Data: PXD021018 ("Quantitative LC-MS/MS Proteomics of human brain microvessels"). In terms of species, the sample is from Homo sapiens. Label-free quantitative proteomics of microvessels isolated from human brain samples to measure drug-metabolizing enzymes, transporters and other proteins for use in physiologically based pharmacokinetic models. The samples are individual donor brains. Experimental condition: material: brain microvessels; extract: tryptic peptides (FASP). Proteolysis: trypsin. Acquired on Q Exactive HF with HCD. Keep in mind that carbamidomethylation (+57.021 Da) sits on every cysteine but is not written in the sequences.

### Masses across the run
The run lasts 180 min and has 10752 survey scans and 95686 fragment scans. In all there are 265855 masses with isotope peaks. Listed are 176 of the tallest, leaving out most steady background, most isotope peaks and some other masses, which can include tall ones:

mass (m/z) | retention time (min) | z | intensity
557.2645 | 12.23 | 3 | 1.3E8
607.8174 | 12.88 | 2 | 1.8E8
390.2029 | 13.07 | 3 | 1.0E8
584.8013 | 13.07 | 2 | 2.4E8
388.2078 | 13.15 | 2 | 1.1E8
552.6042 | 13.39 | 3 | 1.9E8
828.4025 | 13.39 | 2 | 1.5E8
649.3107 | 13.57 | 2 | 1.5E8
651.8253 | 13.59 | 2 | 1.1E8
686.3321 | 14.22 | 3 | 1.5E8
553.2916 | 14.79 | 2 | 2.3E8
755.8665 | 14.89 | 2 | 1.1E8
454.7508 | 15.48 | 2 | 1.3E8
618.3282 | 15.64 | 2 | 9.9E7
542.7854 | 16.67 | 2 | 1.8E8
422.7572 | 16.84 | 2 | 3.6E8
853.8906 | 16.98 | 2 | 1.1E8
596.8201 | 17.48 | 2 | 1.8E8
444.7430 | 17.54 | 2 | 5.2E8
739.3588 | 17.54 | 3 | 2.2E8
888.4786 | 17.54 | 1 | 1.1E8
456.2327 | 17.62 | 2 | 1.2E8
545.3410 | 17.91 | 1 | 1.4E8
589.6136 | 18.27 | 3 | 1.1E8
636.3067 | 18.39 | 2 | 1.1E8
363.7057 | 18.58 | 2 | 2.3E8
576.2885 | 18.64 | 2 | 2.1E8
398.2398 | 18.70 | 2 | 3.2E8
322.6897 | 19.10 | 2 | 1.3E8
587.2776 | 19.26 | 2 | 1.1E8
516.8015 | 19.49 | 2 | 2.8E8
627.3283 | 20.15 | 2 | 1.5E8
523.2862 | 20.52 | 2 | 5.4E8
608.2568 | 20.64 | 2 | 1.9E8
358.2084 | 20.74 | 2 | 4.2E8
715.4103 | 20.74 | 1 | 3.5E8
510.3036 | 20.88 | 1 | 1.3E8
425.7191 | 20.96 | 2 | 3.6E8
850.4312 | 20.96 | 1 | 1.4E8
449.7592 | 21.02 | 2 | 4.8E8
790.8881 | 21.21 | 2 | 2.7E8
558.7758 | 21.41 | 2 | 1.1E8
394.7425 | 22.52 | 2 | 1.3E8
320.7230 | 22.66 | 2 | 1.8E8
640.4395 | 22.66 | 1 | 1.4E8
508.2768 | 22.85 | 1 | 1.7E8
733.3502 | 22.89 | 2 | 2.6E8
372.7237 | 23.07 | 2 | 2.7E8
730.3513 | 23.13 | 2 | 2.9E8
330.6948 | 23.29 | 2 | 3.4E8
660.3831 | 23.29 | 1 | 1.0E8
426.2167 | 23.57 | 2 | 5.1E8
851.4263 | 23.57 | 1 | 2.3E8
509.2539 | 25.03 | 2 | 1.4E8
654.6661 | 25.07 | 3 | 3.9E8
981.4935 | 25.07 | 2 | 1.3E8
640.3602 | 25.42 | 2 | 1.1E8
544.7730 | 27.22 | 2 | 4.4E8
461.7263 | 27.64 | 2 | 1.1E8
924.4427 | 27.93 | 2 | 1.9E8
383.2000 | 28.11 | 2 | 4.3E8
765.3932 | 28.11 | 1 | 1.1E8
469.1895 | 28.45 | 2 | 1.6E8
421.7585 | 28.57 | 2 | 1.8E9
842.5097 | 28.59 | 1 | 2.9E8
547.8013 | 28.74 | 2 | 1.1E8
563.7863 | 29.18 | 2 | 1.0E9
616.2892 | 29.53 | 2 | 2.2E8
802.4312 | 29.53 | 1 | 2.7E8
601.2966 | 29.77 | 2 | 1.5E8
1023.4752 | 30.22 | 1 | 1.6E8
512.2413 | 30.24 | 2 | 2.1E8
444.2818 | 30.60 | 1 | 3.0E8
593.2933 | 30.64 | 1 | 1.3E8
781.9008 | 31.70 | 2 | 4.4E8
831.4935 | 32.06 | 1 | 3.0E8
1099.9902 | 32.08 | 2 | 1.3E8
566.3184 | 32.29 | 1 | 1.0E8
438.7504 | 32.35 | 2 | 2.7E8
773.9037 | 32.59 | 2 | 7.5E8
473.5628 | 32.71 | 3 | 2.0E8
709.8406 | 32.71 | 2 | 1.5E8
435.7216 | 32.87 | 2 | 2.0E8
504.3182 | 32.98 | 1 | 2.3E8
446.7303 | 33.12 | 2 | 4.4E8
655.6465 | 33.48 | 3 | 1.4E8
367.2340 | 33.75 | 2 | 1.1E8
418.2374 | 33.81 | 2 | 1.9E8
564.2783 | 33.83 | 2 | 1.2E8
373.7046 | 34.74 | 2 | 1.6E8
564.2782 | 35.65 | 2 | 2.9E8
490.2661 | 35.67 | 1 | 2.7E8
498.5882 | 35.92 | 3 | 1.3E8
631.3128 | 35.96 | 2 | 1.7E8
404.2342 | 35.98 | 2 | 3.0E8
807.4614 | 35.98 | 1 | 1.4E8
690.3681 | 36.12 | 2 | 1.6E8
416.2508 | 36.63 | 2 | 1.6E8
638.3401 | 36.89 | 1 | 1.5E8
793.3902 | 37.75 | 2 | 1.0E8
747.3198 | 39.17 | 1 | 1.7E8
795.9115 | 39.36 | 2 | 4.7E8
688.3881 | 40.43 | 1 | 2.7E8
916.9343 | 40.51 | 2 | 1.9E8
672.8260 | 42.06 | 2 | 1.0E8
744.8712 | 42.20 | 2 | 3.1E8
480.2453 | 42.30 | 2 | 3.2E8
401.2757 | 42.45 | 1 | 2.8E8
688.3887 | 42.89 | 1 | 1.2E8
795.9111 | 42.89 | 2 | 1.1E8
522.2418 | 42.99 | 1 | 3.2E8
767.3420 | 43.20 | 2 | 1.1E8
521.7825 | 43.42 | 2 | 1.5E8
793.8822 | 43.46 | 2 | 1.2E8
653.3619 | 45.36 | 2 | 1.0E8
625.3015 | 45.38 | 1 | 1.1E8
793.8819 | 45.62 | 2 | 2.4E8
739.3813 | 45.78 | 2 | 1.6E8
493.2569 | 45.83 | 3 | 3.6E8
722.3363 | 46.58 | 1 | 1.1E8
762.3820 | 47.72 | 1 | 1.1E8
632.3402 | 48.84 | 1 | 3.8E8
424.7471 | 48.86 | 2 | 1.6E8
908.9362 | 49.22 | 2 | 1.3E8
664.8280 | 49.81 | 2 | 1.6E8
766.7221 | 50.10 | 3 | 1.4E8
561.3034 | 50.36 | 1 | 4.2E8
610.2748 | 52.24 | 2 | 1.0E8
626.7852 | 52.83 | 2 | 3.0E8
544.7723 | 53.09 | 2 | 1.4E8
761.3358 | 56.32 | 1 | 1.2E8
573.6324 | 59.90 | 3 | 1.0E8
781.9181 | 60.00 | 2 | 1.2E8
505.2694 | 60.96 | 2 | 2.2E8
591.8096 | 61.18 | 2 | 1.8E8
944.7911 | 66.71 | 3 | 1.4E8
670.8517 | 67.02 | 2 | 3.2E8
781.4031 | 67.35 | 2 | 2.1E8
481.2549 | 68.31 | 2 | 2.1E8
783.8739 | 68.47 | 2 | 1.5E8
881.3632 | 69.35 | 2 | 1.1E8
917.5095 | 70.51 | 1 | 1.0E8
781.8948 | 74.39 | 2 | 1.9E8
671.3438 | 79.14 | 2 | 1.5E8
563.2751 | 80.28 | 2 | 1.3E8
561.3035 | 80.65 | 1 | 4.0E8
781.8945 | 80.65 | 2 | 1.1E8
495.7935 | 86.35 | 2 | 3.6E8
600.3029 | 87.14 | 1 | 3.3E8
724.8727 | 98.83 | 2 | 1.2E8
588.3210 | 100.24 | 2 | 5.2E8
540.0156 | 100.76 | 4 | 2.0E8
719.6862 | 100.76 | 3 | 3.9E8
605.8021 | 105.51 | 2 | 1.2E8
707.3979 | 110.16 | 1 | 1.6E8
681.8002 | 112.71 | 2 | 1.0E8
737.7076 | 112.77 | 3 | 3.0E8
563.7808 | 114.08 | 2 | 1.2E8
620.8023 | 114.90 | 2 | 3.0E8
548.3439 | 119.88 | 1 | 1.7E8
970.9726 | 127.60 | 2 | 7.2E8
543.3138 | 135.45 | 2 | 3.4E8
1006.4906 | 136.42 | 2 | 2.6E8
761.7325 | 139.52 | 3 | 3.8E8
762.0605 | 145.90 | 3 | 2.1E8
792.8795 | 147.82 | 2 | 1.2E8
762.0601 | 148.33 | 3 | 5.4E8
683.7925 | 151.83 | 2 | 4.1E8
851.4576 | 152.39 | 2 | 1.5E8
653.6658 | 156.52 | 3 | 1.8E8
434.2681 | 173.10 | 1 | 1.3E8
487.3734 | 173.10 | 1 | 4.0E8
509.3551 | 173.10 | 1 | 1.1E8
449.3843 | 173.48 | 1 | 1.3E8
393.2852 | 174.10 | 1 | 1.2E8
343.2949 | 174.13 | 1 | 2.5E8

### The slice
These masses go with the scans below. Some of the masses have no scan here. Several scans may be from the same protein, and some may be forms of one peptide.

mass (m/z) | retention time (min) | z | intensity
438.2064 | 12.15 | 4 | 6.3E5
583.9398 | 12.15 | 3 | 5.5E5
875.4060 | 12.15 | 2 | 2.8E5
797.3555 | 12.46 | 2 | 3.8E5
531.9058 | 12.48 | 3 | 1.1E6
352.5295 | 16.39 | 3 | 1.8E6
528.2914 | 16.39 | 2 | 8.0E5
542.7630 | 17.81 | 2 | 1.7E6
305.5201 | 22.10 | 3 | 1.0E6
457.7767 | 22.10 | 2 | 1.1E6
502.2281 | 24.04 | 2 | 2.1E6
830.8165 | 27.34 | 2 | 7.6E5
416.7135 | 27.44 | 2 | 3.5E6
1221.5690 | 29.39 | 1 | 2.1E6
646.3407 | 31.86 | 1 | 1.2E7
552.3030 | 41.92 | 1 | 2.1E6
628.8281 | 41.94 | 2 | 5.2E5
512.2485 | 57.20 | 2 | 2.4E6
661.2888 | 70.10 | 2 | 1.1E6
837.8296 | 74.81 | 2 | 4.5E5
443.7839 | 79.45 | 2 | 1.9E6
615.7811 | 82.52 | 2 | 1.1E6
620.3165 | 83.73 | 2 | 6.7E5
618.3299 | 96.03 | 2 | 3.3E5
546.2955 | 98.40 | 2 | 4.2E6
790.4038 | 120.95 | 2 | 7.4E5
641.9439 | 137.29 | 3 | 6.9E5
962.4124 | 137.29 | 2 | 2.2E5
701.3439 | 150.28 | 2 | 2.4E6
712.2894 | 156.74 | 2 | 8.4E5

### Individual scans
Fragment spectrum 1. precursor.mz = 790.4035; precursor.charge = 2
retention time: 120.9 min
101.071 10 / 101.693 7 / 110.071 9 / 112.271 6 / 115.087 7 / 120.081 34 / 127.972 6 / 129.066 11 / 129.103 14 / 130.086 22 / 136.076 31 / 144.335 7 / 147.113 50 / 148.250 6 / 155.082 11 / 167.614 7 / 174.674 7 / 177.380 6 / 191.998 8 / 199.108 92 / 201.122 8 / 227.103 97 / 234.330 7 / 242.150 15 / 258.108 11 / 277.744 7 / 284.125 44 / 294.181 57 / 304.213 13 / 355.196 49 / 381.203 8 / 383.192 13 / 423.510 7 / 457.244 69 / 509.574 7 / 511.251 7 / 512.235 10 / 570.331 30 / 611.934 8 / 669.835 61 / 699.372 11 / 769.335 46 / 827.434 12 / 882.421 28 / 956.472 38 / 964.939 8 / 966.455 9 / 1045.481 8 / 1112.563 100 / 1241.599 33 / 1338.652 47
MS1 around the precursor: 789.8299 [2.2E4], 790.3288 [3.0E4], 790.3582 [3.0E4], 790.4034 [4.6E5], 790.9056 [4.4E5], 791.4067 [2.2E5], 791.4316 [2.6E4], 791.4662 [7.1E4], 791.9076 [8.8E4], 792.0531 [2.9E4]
Interpretation: GAIPEGVEQEIYFK
Match probability: 0.99
Next best: n/a
From: Tight junction protein 1 (TJP1, Q07157)
Assigned peaks:
m/z 101.071: a(2)
m/z 120.081: immonium F
m/z 129.066: b(2)
m/z 129.103: y(1)-H2O
m/z 130.086: y(1)-NH3
m/z 136.076: immonium Y
m/z 147.113: y(1)
m/z 199.108: PE-CO internal
m/z 227.103: PE internal
m/z 242.150: b(3)
m/z 258.108: EQ internal
m/z 284.125: PEG internal
m/z 294.181: y(2)
m/z 383.192: PEGV internal
m/z 457.244: y(3)
m/z 512.235: PEGVE internal
m/z 570.331: y(4)
m/z 669.835: y(11)++
m/z 699.372: y(5)
m/z 827.434: y(6)
m/z 956.472: y(7)
m/z 1112.563: y(9)
m/z 1241.599: y(10)
m/z 1338.652: y(11)

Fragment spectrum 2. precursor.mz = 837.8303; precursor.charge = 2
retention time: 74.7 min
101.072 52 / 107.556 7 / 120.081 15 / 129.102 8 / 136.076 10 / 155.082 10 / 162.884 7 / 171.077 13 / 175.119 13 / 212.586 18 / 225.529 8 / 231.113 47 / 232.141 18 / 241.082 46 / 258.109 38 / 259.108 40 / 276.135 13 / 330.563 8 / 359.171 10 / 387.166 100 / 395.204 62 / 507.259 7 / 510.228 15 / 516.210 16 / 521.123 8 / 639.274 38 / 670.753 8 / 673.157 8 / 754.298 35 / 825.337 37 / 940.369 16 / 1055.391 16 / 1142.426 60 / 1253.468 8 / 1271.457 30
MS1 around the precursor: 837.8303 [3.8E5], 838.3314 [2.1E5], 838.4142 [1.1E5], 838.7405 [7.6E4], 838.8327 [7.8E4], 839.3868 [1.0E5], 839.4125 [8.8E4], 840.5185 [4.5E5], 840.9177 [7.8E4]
Interpretation: QFQESDDADEDYGR
Match probability: 0.99
Next best: n/a
From: Nuclear ubiquitous casein and cyclin-dependent kinase substrate 1 (NUCKS1, Q9H1E3)
Assigned peaks:
m/z 101.072: a(1)
m/z 120.081: immonium F
m/z 136.076: immonium Y
m/z 175.119: y(1)
m/z 232.141: y(2)
m/z 258.109: QE internal
m/z 259.108: b(2)-NH3
m/z 276.135: b(2)
m/z 387.166: b(3)-NH3
m/z 395.204: y(3)
m/z 510.228: y(4)
m/z 516.210: b(4)-NH3
m/z 639.274: y(5)
m/z 754.298: y(6)
m/z 825.337: y(7)
m/z 940.369: y(8)
m/z 1055.391: y(9)
m/z 1142.426: y(10)
m/z 1271.457: y(11)

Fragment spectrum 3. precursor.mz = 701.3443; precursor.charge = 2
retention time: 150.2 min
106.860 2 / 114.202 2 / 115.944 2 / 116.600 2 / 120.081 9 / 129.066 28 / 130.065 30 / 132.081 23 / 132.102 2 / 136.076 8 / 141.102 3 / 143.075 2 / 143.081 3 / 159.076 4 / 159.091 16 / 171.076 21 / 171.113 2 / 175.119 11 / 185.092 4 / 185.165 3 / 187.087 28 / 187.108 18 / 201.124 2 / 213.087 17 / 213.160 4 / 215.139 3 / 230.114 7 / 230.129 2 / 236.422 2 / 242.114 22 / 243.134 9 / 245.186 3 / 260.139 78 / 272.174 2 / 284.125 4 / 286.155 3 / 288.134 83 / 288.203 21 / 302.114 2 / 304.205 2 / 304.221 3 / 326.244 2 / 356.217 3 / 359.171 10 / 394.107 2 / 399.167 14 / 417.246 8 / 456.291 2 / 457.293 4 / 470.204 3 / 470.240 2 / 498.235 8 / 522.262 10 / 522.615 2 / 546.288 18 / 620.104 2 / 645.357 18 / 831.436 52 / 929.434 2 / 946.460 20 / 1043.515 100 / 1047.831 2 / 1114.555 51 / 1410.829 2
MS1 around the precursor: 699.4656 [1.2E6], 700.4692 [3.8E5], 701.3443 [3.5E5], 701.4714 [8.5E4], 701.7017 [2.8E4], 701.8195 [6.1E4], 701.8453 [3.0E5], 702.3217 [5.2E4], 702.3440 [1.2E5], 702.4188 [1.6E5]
Interpretation: TWAPDWVEELR
Match probability: 0.99
Next best: n/a
From: 2-hydroxyacyl-CoA lyase 2 (ILVBL, A1L0T0)
Assigned peaks:
m/z 159.091: immonium W
m/z 175.119: y(1)
m/z 185.092: PD-CO internal
m/z 213.087: PD internal
m/z 215.139: EL-CO internal
m/z 243.134: EL internal
m/z 260.139: a(2)
m/z 284.125: APD internal
m/z 286.155: WV internal
m/z 288.134: b(2)
m/z 288.203: y(2)
m/z 302.114: DW internal
m/z 359.171: b(3)
m/z 399.167: PDW internal
m/z 417.246: y(3)
m/z 470.204: WAPD internal
m/z 498.235: PDWV internal
m/z 522.262: y(8)++
m/z 546.288: y(4)
m/z 645.357: y(5)
m/z 831.436: y(6)
m/z 929.434: y(7)-NH3
m/z 946.460: y(7)
m/z 1043.515: y(8)
m/z 1114.555: y(9)

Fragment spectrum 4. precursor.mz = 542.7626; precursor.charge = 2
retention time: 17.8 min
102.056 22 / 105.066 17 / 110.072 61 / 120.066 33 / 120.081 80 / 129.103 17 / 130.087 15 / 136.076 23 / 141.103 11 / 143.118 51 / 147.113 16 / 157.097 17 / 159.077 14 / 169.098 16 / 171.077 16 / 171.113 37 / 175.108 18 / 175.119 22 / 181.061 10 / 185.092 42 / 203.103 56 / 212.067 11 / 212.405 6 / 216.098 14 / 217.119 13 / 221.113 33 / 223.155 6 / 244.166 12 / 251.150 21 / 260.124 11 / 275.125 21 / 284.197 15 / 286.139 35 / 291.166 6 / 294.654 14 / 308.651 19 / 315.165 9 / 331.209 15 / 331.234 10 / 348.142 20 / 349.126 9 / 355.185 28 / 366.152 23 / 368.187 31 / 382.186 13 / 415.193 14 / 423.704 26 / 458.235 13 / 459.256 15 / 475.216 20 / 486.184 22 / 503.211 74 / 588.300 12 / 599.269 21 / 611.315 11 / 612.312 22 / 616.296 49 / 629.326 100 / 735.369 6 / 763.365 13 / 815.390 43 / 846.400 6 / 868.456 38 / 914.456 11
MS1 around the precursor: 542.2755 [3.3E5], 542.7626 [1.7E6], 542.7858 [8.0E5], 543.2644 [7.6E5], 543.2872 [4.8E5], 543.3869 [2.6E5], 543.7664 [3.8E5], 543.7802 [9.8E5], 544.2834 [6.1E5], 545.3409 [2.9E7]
Interpretation: NNHHLFTTT
Match probability: 0.99
Next best: n/a
From: Tight junction protein 1 (TJP1, Q07157)
Assigned peaks:
m/z 102.056: y(1)-H2O
m/z 110.072: immonium H
m/z 120.066: y(1)
m/z 120.081: immonium F
m/z 203.103: y(2)-H2O
m/z 212.067: b(2)-NH3
m/z 221.113: y(2)
m/z 308.651: b(5)++
m/z 348.142: b(3)-H2O
m/z 349.126: b(3)-NH3
m/z 366.152: b(3)
m/z 382.186: b(6)++
m/z 423.704: b(7)-H2O++
m/z 475.216: a(4)
m/z 486.184: b(4)-NH3
m/z 503.211: b(4)
m/z 588.300: a(5)
m/z 599.269: b(5)-NH3
m/z 616.296: b(5)
m/z 735.369: a(6)
m/z 763.365: b(6)
m/z 846.400: b(7)-H2O

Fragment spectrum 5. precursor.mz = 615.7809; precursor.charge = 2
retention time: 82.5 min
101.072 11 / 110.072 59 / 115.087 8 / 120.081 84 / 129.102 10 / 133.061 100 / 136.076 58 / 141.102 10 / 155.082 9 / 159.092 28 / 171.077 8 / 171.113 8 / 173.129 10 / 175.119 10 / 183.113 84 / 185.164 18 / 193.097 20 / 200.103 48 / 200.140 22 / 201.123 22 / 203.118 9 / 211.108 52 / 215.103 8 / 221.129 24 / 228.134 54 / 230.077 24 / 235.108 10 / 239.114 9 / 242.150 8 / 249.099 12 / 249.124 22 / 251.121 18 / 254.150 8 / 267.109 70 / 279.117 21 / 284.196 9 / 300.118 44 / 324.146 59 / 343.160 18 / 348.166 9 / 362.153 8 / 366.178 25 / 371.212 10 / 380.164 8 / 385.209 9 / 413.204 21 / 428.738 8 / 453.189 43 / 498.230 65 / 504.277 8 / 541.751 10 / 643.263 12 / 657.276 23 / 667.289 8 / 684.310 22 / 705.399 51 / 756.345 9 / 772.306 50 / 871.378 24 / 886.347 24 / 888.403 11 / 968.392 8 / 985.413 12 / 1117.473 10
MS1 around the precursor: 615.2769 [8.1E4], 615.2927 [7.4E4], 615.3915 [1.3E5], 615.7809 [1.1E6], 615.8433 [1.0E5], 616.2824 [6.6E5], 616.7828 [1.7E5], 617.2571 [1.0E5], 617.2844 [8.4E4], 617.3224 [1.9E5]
Interpretation: LNDGFWHEVN
Match probability: 0.99
Next best: n/a
From: Contactin-associated protein 1 (CNTNAP1, P78357)
Assigned peaks:
m/z 110.072: immonium H
m/z 120.081: immonium F
m/z 133.061: y(1)
m/z 159.092: immonium W
m/z 200.140: a(2)
m/z 211.108: b(2)-NH3
m/z 215.103: y(2)-NH3
m/z 228.134: b(2)
m/z 343.160: b(3)
m/z 348.166: HEV-H2O internal
m/z 366.178: HEV internal
m/z 453.189: WHE internal
m/z 498.230: y(4)
m/z 667.289: y(5)-NH3
m/z 684.310: y(5)
m/z 871.378: y(7)-NH3
m/z 888.403: y(7)
m/z 985.413: y(8)-H2O
m/z 1117.473: y(9)

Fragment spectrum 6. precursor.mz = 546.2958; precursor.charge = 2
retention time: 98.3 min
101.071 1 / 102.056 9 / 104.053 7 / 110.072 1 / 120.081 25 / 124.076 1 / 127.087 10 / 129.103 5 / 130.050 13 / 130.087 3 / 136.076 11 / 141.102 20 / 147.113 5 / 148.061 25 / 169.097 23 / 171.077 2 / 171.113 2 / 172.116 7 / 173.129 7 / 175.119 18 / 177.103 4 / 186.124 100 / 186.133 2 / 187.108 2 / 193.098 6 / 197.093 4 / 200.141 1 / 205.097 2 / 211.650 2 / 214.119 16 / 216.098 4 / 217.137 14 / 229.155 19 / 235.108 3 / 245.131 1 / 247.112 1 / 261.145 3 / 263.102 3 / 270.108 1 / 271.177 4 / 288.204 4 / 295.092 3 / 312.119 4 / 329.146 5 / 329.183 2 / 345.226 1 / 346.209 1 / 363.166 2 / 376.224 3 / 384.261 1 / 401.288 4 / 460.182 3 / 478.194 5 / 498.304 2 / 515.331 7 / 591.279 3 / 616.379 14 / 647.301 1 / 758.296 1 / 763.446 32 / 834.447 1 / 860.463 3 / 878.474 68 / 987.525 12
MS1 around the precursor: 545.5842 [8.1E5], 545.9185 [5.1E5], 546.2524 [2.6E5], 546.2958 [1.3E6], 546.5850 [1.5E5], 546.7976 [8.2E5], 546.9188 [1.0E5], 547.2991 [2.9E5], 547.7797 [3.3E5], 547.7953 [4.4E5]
Interpretation: NVDFTNIIR
Match probability: 0.99
Next best: n/a
From: Tight junction protein 1 (TJP1, Q07157)
Assigned peaks:
m/z 120.081: immonium F
m/z 175.119: y(1)
m/z 186.124: a(2)
m/z 197.093: b(2)-NH3
m/z 214.119: b(2)
m/z 216.098: TN internal
m/z 235.108: DF-CO internal
m/z 263.102: DF internal
m/z 271.177: y(2)-NH3
m/z 288.204: y(2)
m/z 312.119: b(3)-NH3
m/z 329.146: b(3)
m/z 329.183: TNI internal
m/z 363.166: FTN internal
m/z 384.261: y(3)-NH3
m/z 401.288: y(3)
m/z 478.194: DFTN internal
m/z 498.304: y(4)-NH3
m/z 515.331: y(4)
m/z 616.379: y(5)
m/z 763.446: y(6)
m/z 860.463: y(7)-H2O
m/z 878.474: y(7)

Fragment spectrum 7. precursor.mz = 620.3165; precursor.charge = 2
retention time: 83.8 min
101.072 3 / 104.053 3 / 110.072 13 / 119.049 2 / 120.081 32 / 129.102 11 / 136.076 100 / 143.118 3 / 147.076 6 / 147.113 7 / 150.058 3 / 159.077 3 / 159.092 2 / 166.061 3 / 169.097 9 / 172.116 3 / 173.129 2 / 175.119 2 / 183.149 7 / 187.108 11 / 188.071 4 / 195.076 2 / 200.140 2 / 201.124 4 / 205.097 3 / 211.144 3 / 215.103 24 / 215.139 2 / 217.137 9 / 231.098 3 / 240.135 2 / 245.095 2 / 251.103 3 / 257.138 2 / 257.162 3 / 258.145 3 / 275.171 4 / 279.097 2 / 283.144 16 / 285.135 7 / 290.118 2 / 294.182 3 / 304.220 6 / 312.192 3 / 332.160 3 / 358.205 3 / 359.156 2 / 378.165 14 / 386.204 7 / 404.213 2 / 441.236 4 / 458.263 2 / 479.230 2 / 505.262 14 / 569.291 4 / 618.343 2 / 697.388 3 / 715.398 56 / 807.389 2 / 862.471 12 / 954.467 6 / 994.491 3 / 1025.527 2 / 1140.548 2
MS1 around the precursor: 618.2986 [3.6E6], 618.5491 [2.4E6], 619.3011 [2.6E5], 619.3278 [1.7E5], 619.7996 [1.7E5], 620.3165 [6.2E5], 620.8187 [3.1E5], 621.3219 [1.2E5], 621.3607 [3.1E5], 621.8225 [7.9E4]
Interpretation: VDYFPLTEQK
Match probability: 0.99
Next best: n/a
From: Contactin-associated protein 1 (CNTNAP1, P78357)
Assigned peaks:
m/z 101.072: immonium Q
m/z 120.081: immonium F
m/z 129.102: y(1)-H2O
m/z 136.076: immonium Y
m/z 147.113: y(1)
m/z 183.149: PL-CO internal
m/z 187.108: a(2)
m/z 211.144: PL internal
m/z 215.103: b(2)
m/z 215.139: LT internal
m/z 231.098: TE internal
m/z 251.103: DY-CO internal
m/z 257.162: y(2)-H2O
m/z 258.145: y(2)-NH3
m/z 275.171: y(2)
m/z 279.097: DY internal
m/z 294.182: PLT-H2O internal
m/z 312.192: PLT internal
m/z 358.205: y(6)++
m/z 359.156: TEQ internal
m/z 378.165: b(3)
m/z 386.204: y(3)-H2O
m/z 404.213: y(3)
m/z 441.236: PLTE internal
m/z 505.262: y(4)
m/z 569.291: PLTEQ internal
m/z 618.343: y(5)
m/z 697.388: y(6)-H2O
m/z 715.398: y(6)
m/z 862.471: y(7)
m/z 1025.527: y(8)
m/z 1140.548: y(9)

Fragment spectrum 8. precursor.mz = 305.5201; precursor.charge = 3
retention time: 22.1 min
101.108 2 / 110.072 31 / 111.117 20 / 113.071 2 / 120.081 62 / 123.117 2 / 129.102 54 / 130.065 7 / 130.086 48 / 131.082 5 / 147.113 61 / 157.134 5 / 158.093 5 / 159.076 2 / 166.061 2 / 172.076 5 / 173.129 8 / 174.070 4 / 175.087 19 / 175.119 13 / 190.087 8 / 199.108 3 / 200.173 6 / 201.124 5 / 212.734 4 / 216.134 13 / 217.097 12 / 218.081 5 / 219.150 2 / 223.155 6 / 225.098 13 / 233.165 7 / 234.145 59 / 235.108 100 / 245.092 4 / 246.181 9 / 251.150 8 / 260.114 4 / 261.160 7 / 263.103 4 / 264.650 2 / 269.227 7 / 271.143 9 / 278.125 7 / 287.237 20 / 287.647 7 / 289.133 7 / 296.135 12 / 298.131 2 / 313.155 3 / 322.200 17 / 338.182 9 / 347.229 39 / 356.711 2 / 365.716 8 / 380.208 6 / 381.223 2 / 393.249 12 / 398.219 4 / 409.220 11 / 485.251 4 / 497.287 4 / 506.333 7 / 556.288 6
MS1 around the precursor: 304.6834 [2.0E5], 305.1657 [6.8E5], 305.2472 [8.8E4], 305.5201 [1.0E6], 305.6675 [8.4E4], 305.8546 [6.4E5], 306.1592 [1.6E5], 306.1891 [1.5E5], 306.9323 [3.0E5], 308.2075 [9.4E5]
Interpretation: LASHIFVK
Match probability: 0.99
Next best: n/a
From: Tight junction protein 1 (TJP1, Q07157)
Assigned peaks:
m/z 101.108: immonium K
m/z 110.072: immonium H
m/z 120.081: immonium F
m/z 129.102: y(1)-H2O
m/z 130.086: y(1)-NH3
m/z 147.113: y(1)
m/z 157.134: a(2)
m/z 246.181: y(2)
m/z 278.125: ASH-H2O internal
m/z 296.135: ASH internal
m/z 322.200: y(5)++
m/z 338.182: SHI internal
m/z 356.711: y(6)-H2O++
m/z 365.716: y(6)++
m/z 381.223: a(4)
m/z 393.249: y(3)
m/z 398.219: HIF internal
m/z 409.220: b(4)
m/z 485.251: SHIF internal
m/z 497.287: HIFV internal
m/z 506.333: y(4)

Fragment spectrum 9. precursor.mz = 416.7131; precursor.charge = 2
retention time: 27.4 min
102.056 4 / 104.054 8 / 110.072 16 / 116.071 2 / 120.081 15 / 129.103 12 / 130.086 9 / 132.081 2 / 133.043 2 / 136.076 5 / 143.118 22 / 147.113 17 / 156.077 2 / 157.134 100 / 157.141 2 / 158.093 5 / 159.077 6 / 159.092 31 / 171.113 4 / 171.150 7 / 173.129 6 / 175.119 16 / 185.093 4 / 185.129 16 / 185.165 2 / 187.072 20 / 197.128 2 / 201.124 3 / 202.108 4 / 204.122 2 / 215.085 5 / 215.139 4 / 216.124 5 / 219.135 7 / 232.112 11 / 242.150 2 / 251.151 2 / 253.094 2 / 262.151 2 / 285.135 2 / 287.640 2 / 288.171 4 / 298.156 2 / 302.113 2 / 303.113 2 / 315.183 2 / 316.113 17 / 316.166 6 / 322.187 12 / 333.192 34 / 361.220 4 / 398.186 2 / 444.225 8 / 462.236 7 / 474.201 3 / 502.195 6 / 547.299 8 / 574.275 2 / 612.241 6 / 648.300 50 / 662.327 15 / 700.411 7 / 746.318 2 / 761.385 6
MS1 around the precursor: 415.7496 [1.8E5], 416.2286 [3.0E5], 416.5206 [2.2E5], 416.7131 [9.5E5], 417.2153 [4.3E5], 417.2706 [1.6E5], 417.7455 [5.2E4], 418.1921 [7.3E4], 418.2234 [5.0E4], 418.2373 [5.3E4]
Interpretation: ALGEEWK
Match probability: 0.99
Next best: n/a
From: Small ribosomal subunit protein eS6 (RPS6, P62753)
Assigned peaks:
m/z 102.056: immonium E
m/z 129.103: y(1)-H2O
m/z 130.086: y(1)-NH3
m/z 143.118: LG-CO internal
m/z 147.113: y(1)
m/z 157.134: a(2)
m/z 159.077: GE-CO internal
m/z 159.092: immonium W
m/z 171.113: LG internal
m/z 185.129: b(2)
m/z 187.072: GE internal
m/z 242.150: b(3)
m/z 315.183: y(2)-H2O
m/z 316.113: GEE internal
m/z 316.166: y(2)-NH3
m/z 333.192: y(2)
m/z 444.225: y(3)-H2O
m/z 462.236: y(3)
m/z 502.195: GEEW internal
m/z 648.300: y(5)
m/z 761.385: y(6)

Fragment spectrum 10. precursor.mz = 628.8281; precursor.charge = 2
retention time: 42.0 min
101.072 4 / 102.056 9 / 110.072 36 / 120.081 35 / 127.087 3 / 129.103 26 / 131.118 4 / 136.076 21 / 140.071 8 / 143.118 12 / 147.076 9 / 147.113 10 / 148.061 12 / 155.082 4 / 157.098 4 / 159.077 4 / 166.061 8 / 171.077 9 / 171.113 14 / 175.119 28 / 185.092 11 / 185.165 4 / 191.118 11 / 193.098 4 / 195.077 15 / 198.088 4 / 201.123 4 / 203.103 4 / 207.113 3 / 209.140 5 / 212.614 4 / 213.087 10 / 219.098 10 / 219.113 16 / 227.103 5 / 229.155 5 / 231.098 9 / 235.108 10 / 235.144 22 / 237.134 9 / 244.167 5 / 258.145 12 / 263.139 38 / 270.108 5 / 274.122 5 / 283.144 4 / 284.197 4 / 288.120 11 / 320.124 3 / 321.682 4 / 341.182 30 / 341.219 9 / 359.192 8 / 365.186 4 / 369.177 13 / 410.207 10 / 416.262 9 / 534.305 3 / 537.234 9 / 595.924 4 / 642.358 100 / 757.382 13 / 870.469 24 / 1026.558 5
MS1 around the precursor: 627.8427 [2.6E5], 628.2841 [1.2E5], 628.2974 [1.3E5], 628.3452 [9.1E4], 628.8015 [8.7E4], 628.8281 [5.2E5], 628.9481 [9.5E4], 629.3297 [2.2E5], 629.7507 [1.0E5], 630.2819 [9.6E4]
Interpretation: ETGVIDPEIQR
Match probability: 0.99
Next best: n/a
From: Contactin-associated protein 1 (CNTNAP1, P78357)
Assigned peaks:
m/z 101.072: immonium Q
m/z 102.056: a(1)
m/z 175.119: y(1)
m/z 203.103: a(2)
m/z 213.087: b(2)-H2O
m/z 231.098: b(2)
m/z 258.145: TGV internal
m/z 270.108: b(3)-H2O
m/z 288.120: b(3)
m/z 321.682: y(5)++
m/z 369.177: b(4)-H2O
m/z 416.262: y(3)
m/z 642.358: y(5)
m/z 757.382: y(6)
m/z 870.469: y(7)
m/z 1026.558: y(9)

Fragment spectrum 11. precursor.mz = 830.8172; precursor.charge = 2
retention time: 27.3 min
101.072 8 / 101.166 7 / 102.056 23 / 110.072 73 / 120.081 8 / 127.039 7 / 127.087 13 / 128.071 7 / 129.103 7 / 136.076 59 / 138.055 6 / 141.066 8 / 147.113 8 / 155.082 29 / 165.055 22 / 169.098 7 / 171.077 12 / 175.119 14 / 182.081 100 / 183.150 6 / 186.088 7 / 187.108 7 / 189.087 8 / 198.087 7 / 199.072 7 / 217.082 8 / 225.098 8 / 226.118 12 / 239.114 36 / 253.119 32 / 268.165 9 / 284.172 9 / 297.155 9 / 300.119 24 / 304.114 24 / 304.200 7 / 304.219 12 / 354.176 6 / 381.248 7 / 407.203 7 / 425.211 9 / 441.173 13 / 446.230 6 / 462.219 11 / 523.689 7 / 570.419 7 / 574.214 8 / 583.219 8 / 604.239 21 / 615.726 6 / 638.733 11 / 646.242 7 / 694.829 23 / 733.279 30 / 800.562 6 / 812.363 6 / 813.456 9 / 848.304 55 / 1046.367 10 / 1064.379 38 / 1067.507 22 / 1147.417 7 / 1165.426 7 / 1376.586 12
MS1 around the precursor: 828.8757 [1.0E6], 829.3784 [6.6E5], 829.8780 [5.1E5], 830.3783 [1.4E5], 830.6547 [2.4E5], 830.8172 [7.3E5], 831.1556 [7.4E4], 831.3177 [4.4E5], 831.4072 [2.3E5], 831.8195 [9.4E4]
Interpretation: HTSDYEDTDTEGGAY
Match probability: 0.99
Next best: n/a
From: Tight junction protein 1 (TJP1, Q07157)
Assigned peaks:
m/z 102.056: immonium E
m/z 110.072: immonium H
m/z 136.076: immonium Y
m/z 171.077: TS-H2O internal
m/z 182.081: y(1)
m/z 186.088: GGA internal
m/z 189.087: TS internal
m/z 199.072: DT-H2O internal
m/z 217.082: DT internal
m/z 239.114: b(2)
m/z 253.119: y(2)
m/z 304.114: TSD internal
m/z 441.173: b(4)
m/z 523.689: b(9)-H2O++
m/z 574.214: b(10)-H2O++
m/z 583.219: b(10)++
m/z 604.239: b(5)
m/z 638.733: b(11)-H2O++
m/z 733.279: b(6)
m/z 848.304: b(7)
m/z 1046.367: b(9)-H2O
m/z 1064.379: b(9)
m/z 1147.417: b(10)-H2O
m/z 1165.426: b(10)

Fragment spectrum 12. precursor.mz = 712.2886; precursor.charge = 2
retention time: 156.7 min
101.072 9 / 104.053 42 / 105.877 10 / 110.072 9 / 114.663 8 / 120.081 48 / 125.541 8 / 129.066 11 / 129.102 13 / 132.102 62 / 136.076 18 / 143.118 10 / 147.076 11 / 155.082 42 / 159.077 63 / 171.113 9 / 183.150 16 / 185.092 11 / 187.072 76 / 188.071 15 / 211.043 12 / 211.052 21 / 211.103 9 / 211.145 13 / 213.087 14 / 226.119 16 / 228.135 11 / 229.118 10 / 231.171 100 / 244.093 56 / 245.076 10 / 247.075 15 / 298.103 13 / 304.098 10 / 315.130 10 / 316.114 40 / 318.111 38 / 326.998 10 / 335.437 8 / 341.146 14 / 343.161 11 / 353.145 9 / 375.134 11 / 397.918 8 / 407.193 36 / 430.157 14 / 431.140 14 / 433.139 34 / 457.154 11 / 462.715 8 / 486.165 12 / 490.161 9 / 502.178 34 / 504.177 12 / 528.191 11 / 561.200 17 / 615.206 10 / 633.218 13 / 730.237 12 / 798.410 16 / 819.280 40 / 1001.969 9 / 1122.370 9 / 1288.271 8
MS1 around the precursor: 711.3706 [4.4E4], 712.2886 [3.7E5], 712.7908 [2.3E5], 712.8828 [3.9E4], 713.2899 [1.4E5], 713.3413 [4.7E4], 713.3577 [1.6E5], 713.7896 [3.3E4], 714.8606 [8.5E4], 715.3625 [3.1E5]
Interpretation: DAEDAMDAMDGAVL
Match probability: 0.99
Next best: n/a
From: Serine/arginine-rich splicing factor 2 (SRSF2, Q01130)
Assigned peaks:
m/z 101.072: GA-CO internal
m/z 104.053: immonium M
m/z 129.066: GA internal
m/z 132.102: y(1)
m/z 143.118: AV-CO internal
m/z 159.077: a(2)
m/z 171.113: AV internal
m/z 187.072: b(2)
m/z 228.135: GAV internal
m/z 231.171: y(2)
m/z 244.093: DGA internal
m/z 245.076: ED internal
m/z 247.075: MD internal
m/z 298.103: b(3)-H2O
m/z 304.098: MDG internal
m/z 316.114: b(3)
m/z 318.111: DAM internal
m/z 343.161: DGAV internal
m/z 375.134: AMDG internal
m/z 431.140: b(4)
m/z 433.139: DAMD internal
m/z 502.178: b(5)
m/z 615.206: b(6)-H2O
m/z 633.218: b(6)
m/z 730.237: b(7)-H2O
m/z 819.280: b(8)
m/z 1122.370: b(11)

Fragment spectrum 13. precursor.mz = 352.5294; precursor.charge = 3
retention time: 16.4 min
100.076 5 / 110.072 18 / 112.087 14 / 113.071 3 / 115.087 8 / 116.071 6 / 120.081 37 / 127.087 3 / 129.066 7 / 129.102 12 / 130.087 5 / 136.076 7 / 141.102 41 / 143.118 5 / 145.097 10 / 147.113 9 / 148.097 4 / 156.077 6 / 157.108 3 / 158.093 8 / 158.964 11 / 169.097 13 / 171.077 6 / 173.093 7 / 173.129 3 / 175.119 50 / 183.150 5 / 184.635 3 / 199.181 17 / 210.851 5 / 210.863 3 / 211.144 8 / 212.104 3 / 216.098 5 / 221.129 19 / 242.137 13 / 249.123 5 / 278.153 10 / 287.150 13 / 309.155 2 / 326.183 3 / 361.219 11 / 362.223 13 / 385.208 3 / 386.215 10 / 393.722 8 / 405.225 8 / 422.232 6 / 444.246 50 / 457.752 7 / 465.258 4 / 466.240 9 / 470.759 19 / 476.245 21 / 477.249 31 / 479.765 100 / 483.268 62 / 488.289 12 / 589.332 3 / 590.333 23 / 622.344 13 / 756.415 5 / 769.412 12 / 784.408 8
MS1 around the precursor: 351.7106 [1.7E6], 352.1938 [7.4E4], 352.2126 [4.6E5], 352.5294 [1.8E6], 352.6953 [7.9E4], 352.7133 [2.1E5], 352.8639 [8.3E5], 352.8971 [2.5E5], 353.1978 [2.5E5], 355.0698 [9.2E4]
Interpretation: PATFRPPNR
Match probability: 0.99
Next best: n/a
From: Tight junction protein 1 (TJP1, Q07157)
Assigned peaks:
m/z 112.087: immonium R-NH3
m/z 120.081: immonium F
m/z 141.102: a(2)
m/z 145.097: AT-CO internal
m/z 157.108: y(1)-H2O
m/z 158.093: y(1)-NH3
m/z 169.097: b(2)
m/z 173.093: AT internal
m/z 175.119: y(1)
m/z 212.104: PN internal
m/z 221.129: TF-CO internal
m/z 242.137: y(4)++
m/z 249.123: TF internal
m/z 278.153: b(5)-H2O++
m/z 309.155: PPN internal
m/z 385.208: y(6)-NH3++
m/z 386.215: y(3)
m/z 393.722: y(6)++
m/z 405.225: TFR internal
m/z 444.246: y(7)++
m/z 465.258: y(4)-H2O
m/z 466.240: y(4)-NH3
m/z 470.759: y(8)-H2O++
m/z 479.765: y(8)++
m/z 483.268: y(4)
m/z 622.344: y(5)-NH3
m/z 769.412: y(6)-NH3

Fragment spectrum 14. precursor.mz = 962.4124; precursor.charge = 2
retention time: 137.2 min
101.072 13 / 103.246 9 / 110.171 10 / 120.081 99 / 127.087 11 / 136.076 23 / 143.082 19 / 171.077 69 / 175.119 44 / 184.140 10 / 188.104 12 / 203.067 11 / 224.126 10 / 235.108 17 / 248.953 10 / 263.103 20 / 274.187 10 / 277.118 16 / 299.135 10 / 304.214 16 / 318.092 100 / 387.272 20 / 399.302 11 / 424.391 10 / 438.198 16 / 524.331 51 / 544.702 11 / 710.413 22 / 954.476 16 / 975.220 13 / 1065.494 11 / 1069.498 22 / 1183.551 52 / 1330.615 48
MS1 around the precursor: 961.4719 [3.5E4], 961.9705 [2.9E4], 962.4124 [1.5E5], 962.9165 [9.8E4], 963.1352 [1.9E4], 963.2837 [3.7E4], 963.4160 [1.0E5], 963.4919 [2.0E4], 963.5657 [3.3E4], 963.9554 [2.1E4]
Interpretation: SDDFEFNDDEWHLVR
Match probability: 0.99
Next best: n/a
From: Contactin-associated protein 1 (CNTNAP1, P78357)
Assigned peaks:
m/z 120.081: immonium F
m/z 175.119: y(1)
m/z 203.067: b(2)
m/z 235.108: DF-CO internal
m/z 263.103: DF internal
m/z 274.187: y(2)
m/z 277.118: FE internal
m/z 318.092: b(3)
m/z 387.272: y(3)
m/z 524.331: y(4)
m/z 710.413: y(5)
m/z 954.476: y(7)
m/z 1069.498: y(8)
m/z 1183.551: y(9)
m/z 1330.615: y(10)

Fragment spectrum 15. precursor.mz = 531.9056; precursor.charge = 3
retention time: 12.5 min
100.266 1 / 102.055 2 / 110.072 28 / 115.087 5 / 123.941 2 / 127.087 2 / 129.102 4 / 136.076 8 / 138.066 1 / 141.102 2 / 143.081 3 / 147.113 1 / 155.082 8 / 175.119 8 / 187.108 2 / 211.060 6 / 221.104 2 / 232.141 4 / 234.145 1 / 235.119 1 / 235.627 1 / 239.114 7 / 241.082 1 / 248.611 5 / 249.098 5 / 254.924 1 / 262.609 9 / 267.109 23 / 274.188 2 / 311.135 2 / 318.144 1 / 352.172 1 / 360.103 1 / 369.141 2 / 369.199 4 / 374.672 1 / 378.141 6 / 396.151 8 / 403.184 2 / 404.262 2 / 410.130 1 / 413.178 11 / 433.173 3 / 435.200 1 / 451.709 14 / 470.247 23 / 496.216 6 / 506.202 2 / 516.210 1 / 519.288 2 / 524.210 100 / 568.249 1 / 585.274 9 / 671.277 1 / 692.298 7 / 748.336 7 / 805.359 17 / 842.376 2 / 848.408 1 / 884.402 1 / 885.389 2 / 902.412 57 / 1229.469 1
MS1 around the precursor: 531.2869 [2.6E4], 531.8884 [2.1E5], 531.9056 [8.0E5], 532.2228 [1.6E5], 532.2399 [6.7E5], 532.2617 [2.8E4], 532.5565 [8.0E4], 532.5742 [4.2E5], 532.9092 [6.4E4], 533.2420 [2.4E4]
Interpretation: HEEQPAPGYDTHGR
Match probability: 0.99
Next best: n/a
From: Tight junction protein 1 (TJP1, Q07157)
Assigned peaks:
m/z 102.055: immonium E
m/z 110.072: immonium H
m/z 127.087: PG-CO internal
m/z 136.076: immonium Y
m/z 155.082: PG internal
m/z 175.119: y(1)
m/z 232.141: y(2)
m/z 235.627: y(4)++
m/z 239.114: a(2)
m/z 249.098: b(2)-H2O
m/z 262.609: b(4)++
m/z 267.109: b(2)
m/z 311.135: b(5)++
m/z 318.144: PGY internal
m/z 352.172: y(3)-NH3
m/z 369.199: y(3)
m/z 374.672: y(6)++
m/z 378.141: b(3)-H2O
m/z 396.151: b(3)
m/z 403.184: y(7)++
m/z 433.173: PGYD internal
m/z 451.709: y(8)++
m/z 470.247: y(4)
m/z 496.216: b(9)-H2O++
m/z 506.202: b(4)-H2O
m/z 524.210: b(4)
m/z 568.249: y(5)-NH3
m/z 585.274: y(5)
m/z 671.277: PGYDTH internal
m/z 692.298: b(6)
m/z 748.336: y(6)
m/z 805.359: y(7)
m/z 884.402: y(8)-H2O
m/z 885.389: y(8)-NH3
m/z 902.412: y(8)

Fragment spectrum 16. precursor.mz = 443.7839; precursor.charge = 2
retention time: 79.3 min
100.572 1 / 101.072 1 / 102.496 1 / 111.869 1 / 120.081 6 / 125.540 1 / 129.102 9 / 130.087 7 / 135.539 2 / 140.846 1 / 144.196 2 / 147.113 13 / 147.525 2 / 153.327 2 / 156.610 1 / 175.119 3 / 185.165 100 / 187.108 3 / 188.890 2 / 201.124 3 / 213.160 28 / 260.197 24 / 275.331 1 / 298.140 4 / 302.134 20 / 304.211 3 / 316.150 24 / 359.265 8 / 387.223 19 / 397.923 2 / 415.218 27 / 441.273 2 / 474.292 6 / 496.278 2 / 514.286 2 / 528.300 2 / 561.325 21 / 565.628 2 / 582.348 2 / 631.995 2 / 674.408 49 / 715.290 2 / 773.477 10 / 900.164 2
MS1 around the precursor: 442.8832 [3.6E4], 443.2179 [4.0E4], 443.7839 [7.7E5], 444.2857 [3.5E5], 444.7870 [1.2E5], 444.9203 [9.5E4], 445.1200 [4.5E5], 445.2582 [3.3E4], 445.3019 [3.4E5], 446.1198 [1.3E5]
Interpretation: IVISDVLK
Match probability: 0.99
Next best: n/a
From: Tight junction protein 1 (TJP1, Q07157)
Assigned peaks:
m/z 129.102: y(1)-H2O
m/z 130.087: y(1)-NH3
m/z 147.113: y(1)
m/z 185.165: a(2)
m/z 201.124: IS internal
m/z 213.160: b(2)
m/z 260.197: y(2)
m/z 298.140: ISD-H2O internal
m/z 302.134: SDV internal
m/z 316.150: ISD internal
m/z 359.265: y(3)
m/z 415.218: VISD internal
m/z 474.292: y(4)
m/z 528.300: b(5)
m/z 561.325: y(5)
m/z 674.408: y(6)
m/z 773.477: y(7)

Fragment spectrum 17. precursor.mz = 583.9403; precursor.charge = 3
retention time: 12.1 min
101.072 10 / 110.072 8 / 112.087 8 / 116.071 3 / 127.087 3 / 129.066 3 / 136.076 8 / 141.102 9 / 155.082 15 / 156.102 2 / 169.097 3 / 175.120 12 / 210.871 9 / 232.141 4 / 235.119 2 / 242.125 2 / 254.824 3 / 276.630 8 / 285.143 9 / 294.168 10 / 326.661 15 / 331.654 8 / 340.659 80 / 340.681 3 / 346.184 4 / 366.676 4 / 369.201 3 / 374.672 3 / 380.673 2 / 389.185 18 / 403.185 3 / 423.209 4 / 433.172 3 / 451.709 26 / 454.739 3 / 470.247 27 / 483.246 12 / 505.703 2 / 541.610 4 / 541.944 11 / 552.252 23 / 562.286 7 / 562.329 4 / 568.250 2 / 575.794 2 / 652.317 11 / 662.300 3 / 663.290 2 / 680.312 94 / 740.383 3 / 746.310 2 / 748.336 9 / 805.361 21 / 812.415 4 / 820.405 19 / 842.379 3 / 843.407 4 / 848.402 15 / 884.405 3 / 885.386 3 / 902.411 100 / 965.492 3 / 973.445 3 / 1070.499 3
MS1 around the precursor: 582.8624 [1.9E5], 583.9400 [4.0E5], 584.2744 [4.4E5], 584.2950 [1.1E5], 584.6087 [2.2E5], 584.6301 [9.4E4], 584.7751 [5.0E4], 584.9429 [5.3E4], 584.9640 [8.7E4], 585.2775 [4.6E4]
Against scan 15, the neutral mass is about 156.10 Da heavier. The peaks in common include that scan's y(3), y(4), y(6), y(6)++, y(7), y(7)++, y(8) and y(8)++. Moved by the same mass, divided by the ion's charge: scan 15's b(2) to 423.209 (b(3) here), b(3) to 552.252 (b(4) here), b(4) to 680.312 (b(5) here), b(4)++ to 340.659 (b(5)++ here), b(5)++ to 389.185 (b(6)++ here).
Interpretation: RHEEQPAPGYDTHGR
Match probability: 0.99
Next best: n/a
From: Tight junction protein 1 (TJP1, Q07157)
Assigned peaks:
m/z 101.072: immonium Q
m/z 110.072: immonium H
m/z 112.087: immonium R-NH3
m/z 127.087: PG-CO internal
m/z 136.076: immonium Y
m/z 141.102: PA-CO internal
m/z 155.082: PG internal
m/z 169.097: PA internal
m/z 175.120: y(1)
m/z 232.141: y(2)
m/z 276.630: b(4)++
m/z 294.168: b(2)
m/z 331.654: b(5)-H2O++
m/z 340.659: b(5)++
m/z 369.201: y(3)
m/z 374.672: y(6)++
m/z 380.673: b(6)-NH3++
m/z 389.185: b(6)++
m/z 403.185: y(7)++
m/z 423.209: b(3)
m/z 433.172: PGYD internal
m/z 451.709: y(8)++
m/z 470.247: y(4)
m/z 552.252: b(4)
m/z 568.250: y(5)-NH3
m/z 652.317: a(5)
m/z 662.300: b(5)-H2O
m/z 663.290: b(5)-NH3
m/z 680.312: b(5)
m/z 748.336: y(6)
m/z 805.361: y(7)
m/z 820.405: a(7)
m/z 848.402: b(7)
m/z 884.405: y(8)-H2O
m/z 885.386: y(8)-NH3
m/z 902.411: y(8)
m/z 973.445: y(9)
m/z 1070.499: y(10)

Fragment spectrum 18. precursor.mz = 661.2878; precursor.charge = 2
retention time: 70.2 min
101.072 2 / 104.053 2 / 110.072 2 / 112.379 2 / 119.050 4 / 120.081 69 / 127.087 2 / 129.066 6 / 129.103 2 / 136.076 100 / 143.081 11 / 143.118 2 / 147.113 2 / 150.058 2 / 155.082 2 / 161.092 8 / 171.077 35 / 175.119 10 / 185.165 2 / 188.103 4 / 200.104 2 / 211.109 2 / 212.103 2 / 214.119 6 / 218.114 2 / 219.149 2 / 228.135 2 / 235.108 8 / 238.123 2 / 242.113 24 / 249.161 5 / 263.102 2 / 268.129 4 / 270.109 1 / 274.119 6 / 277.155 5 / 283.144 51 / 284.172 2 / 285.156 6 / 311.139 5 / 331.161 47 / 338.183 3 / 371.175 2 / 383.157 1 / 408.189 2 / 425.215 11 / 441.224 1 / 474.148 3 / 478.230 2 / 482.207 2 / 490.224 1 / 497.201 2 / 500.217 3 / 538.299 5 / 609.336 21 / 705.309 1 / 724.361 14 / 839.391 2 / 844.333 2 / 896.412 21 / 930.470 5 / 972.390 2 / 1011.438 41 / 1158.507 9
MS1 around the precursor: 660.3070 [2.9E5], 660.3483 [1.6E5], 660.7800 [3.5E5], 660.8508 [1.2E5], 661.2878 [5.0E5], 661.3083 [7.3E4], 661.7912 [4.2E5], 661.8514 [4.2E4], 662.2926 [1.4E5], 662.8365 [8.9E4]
Interpretation: YFDGDDAISYR
Match probability: 0.99
Next best: n/a
From: Contactin-associated protein 1 (CNTNAP1, P78357)
Assigned peaks:
m/z 120.081: immonium F
m/z 136.076: immonium Y
m/z 175.119: y(1)
m/z 235.108: FD-CO internal
m/z 263.102: FD internal
m/z 283.144: a(2)
m/z 311.139: b(2)
m/z 338.183: y(2)
m/z 408.189: y(3)-NH3
m/z 425.215: y(3)
m/z 538.299: y(4)
m/z 609.336: y(5)
m/z 724.361: y(6)
m/z 839.391: y(7)
m/z 896.412: y(8)
m/z 1011.438: y(9)
m/z 1158.507: y(10)

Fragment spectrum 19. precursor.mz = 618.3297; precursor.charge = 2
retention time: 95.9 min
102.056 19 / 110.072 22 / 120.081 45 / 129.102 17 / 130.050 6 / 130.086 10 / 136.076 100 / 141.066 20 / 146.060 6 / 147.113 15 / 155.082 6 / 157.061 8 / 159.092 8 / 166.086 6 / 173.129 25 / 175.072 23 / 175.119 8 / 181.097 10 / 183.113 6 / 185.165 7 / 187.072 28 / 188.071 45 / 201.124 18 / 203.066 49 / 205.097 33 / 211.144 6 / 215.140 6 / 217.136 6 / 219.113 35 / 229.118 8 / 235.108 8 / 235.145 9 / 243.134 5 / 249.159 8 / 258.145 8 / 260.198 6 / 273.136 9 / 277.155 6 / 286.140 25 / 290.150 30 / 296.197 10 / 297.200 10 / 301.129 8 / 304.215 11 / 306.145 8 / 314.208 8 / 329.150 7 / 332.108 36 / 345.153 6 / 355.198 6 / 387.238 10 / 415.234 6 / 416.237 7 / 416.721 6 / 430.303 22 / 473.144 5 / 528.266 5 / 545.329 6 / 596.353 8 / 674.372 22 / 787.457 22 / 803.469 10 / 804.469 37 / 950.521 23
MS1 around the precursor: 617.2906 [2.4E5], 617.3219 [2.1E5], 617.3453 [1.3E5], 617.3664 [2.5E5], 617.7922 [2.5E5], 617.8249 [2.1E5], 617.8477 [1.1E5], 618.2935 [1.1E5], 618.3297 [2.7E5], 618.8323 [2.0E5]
Interpretation: ADVYLEDGLIK
Match probability: 0.99
Next best: n/a
From: Dihydropyrimidinase-related protein 1 (CRMP1, Q14194)
Assigned peaks:
m/z 102.056: immonium E
m/z 129.102: y(1)-H2O
m/z 130.086: y(1)-NH3
m/z 136.076: immonium Y
m/z 147.113: y(1)
m/z 187.072: b(2)
m/z 258.145: a(3)
m/z 260.198: y(2)
m/z 286.140: b(3)
m/z 430.303: y(4)
m/z 545.329: y(5)
m/z 674.372: y(6)
m/z 787.457: y(7)
m/z 950.521: y(8)

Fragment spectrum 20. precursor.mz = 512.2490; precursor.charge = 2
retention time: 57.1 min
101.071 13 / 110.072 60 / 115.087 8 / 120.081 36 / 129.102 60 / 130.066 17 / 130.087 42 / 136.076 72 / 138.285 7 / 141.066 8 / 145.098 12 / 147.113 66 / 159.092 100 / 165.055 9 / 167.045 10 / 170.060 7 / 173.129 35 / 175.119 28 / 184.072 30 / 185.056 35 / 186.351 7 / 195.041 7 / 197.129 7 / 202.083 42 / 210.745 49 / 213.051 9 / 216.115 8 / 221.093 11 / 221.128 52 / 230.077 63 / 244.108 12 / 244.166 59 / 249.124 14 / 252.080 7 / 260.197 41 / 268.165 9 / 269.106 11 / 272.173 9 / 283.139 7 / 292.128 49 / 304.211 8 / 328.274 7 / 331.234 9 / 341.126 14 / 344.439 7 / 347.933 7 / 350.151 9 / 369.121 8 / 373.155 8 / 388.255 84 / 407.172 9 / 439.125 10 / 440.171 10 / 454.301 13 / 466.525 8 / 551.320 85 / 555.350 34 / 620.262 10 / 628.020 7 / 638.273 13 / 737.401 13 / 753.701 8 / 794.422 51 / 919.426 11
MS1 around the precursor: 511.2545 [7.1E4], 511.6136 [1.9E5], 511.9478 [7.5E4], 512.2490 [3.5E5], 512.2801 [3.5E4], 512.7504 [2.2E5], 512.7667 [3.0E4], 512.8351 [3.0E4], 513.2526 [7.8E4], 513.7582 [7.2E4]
Interpretation: NDGWYGALK
Match probability: 0.99
Next best: n/a
From: Tight junction protein 1 (TJP1, Q07157)
Assigned peaks:
m/z 129.102: y(1)-H2O
m/z 130.087: y(1)-NH3
m/z 136.076: immonium Y
m/z 147.113: y(1)
m/z 159.092: immonium W
m/z 202.083: a(2)
m/z 213.051: b(2)-NH3
m/z 216.115: GW-CO internal
m/z 221.093: YG internal
m/z 230.077: b(2)
m/z 244.108: GW internal
m/z 260.197: y(2)
m/z 292.128: YGA internal
m/z 331.234: y(3)
m/z 350.151: WY internal
m/z 388.255: y(4)
m/z 407.172: GWY internal
m/z 551.320: y(5)
m/z 737.401: y(6)
m/z 794.422: y(7)

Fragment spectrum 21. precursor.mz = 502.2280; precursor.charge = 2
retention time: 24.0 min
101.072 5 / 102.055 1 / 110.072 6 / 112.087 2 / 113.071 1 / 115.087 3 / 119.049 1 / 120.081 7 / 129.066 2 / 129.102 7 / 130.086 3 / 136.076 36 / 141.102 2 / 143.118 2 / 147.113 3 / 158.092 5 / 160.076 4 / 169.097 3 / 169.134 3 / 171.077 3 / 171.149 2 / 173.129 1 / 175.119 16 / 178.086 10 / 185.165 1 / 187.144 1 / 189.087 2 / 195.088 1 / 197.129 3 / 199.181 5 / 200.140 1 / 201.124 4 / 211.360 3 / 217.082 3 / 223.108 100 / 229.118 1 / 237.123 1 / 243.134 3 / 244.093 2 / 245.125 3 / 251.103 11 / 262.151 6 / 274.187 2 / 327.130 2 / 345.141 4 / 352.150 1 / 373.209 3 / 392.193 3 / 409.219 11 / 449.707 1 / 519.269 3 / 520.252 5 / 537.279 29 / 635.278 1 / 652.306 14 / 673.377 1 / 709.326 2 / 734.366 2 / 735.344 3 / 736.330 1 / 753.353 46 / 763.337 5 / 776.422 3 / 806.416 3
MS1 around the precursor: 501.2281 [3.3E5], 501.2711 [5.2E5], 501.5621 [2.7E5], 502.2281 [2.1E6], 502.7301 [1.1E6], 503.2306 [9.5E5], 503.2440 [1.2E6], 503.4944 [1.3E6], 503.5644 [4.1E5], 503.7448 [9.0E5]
Interpretation: SYTDQFSR
Match probability: 0.99
Next best: n/a
From: Tight junction protein 1 (TJP1, Q07157)
Assigned peaks:
m/z 101.072: immonium Q
m/z 112.087: immonium R-NH3
m/z 120.081: immonium F
m/z 136.076: immonium Y
m/z 158.092: y(1)-NH3
m/z 175.119: y(1)
m/z 189.087: TD-CO internal
m/z 217.082: TD internal
m/z 223.108: a(2)
m/z 244.093: DQ internal
m/z 245.125: y(2)-NH3
m/z 251.103: b(2)
m/z 262.151: y(2)
m/z 327.130: TDQ-H2O internal
m/z 345.141: TDQ internal
m/z 352.150: b(3)
m/z 392.193: y(3)-NH3
m/z 409.219: y(3)
m/z 449.707: y(7)-H2O++
m/z 519.269: y(4)-H2O
m/z 520.252: y(4)-NH3
m/z 537.279: y(4)
m/z 635.278: y(5)-NH3
m/z 652.306: y(5)
m/z 735.344: y(6)-H2O
m/z 736.330: y(6)-NH3
m/z 753.353: y(6)

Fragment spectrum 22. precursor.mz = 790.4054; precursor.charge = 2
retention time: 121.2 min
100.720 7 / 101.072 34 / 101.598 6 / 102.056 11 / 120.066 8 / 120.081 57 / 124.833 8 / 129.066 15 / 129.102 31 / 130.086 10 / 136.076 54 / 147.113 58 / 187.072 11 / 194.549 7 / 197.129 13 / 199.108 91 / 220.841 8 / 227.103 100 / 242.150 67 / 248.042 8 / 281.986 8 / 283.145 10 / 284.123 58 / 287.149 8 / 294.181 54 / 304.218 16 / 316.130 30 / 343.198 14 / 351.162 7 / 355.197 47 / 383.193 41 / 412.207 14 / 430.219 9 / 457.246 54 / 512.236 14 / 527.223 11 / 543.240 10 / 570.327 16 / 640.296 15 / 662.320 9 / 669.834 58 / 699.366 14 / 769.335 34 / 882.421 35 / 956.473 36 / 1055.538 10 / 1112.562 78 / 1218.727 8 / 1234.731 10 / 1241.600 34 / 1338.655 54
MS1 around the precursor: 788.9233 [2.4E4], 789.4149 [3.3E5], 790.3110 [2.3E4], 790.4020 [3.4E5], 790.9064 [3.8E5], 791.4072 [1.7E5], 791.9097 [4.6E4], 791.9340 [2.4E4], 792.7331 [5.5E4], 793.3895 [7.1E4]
The same precursor as scan 1 and at about the same time. The peaks in common include that scan's y(3), y(4), y(5), y(7), y(9), y(10), y(11) and y(11)++.
Interpretation: GAIPEGVEQEIYFK
Match probability: 0.99
Next best: n/a
From: Tight junction protein 1 (TJP1, Q07157)
Assigned peaks:
m/z 101.072: a(2)
m/z 102.056: immonium E
m/z 120.081: immonium F
m/z 129.066: b(2)
m/z 129.102: y(1)-H2O
m/z 130.086: y(1)-NH3
m/z 136.076: immonium Y
m/z 147.113: y(1)
m/z 187.072: EG internal
m/z 199.108: PE-CO internal
m/z 227.103: PE internal
m/z 242.150: b(3)
m/z 284.123: PEG internal
m/z 294.181: y(2)
m/z 383.193: PEGV internal
m/z 457.246: y(3)
m/z 512.236: PEGVE internal
m/z 570.327: y(4)
m/z 640.296: PEGVEQ internal
m/z 669.834: y(11)++
m/z 699.366: y(5)
m/z 956.473: y(7)
m/z 1055.538: y(8)
m/z 1112.562: y(9)
m/z 1241.600: y(10)
m/z 1338.655: y(11)

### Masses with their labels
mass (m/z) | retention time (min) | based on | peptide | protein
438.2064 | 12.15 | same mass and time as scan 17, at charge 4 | RHEEQPAPGYDTHGR | TJP1
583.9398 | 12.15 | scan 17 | RHEEQPAPGYDTHGR | TJP1
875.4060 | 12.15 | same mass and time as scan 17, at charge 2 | RHEEQPAPGYDTHGR | TJP1
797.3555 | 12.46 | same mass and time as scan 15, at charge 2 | HEEQPAPGYDTHGR | TJP1
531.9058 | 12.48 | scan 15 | HEEQPAPGYDTHGR | TJP1
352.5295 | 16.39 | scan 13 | PATFRPPNR | TJP1
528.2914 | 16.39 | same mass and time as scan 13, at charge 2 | PATFRPPNR | TJP1
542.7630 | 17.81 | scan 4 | NNHHLFTTT | TJP1
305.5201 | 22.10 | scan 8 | LASHIFVK | TJP1
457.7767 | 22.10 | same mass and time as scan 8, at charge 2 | LASHIFVK | TJP1
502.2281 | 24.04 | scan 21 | SYTDQFSR | TJP1
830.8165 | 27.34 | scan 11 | HTSDYEDTDTEGGAY | TJP1
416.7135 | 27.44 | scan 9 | ALGEEWK | RPS6
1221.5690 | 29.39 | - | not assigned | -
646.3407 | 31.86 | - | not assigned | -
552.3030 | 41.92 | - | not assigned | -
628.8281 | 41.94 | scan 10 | ETGVIDPEIQR | CNTNAP1
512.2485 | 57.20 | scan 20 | NDGWYGALK | TJP1
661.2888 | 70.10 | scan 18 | YFDGDDAISYR | CNTNAP1
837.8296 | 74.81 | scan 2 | QFQESDDADEDYGR | NUCKS1
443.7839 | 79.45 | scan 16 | IVISDVLK | TJP1
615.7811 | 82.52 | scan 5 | LNDGFWHEVN | CNTNAP1
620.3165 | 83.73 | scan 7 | VDYFPLTEQK | CNTNAP1
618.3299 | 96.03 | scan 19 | ADVYLEDGLIK | CRMP1
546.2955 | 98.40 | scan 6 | NVDFTNIIR | TJP1
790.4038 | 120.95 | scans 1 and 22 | GAIPEGVEQEIYFK | TJP1
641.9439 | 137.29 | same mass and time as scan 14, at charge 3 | SDDFEFNDDEWHLVR | CNTNAP1
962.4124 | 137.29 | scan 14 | SDDFEFNDDEWHLVR | CNTNAP1
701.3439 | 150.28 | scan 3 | TWAPDWVEELR | ILVBL
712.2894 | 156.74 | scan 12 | DAEDAMDAMDGAVL | SRSF2

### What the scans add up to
- Scans 1, 4, 6, 8, 11, 13, 15, 16, 17, 20, 21 and 22: 11 peptides of Tight junction protein 1 (TJP1, Q07157). These scans cover residues 54-61, 202-209, 472-480, 764-772, 779-787, 839-853, 1065-1072, 1156-1170, 1482-1490 and 1661-1674 of its 1748 residues.
- Scans 5, 7, 10, 14 and 18: 5 peptides of Contactin-associated protein 1 (CNTNAP1, P78357). These scans cover residues 176-186, 439-448, 865-879, 1159-1168 and 1190-1200 of its 1384 residues.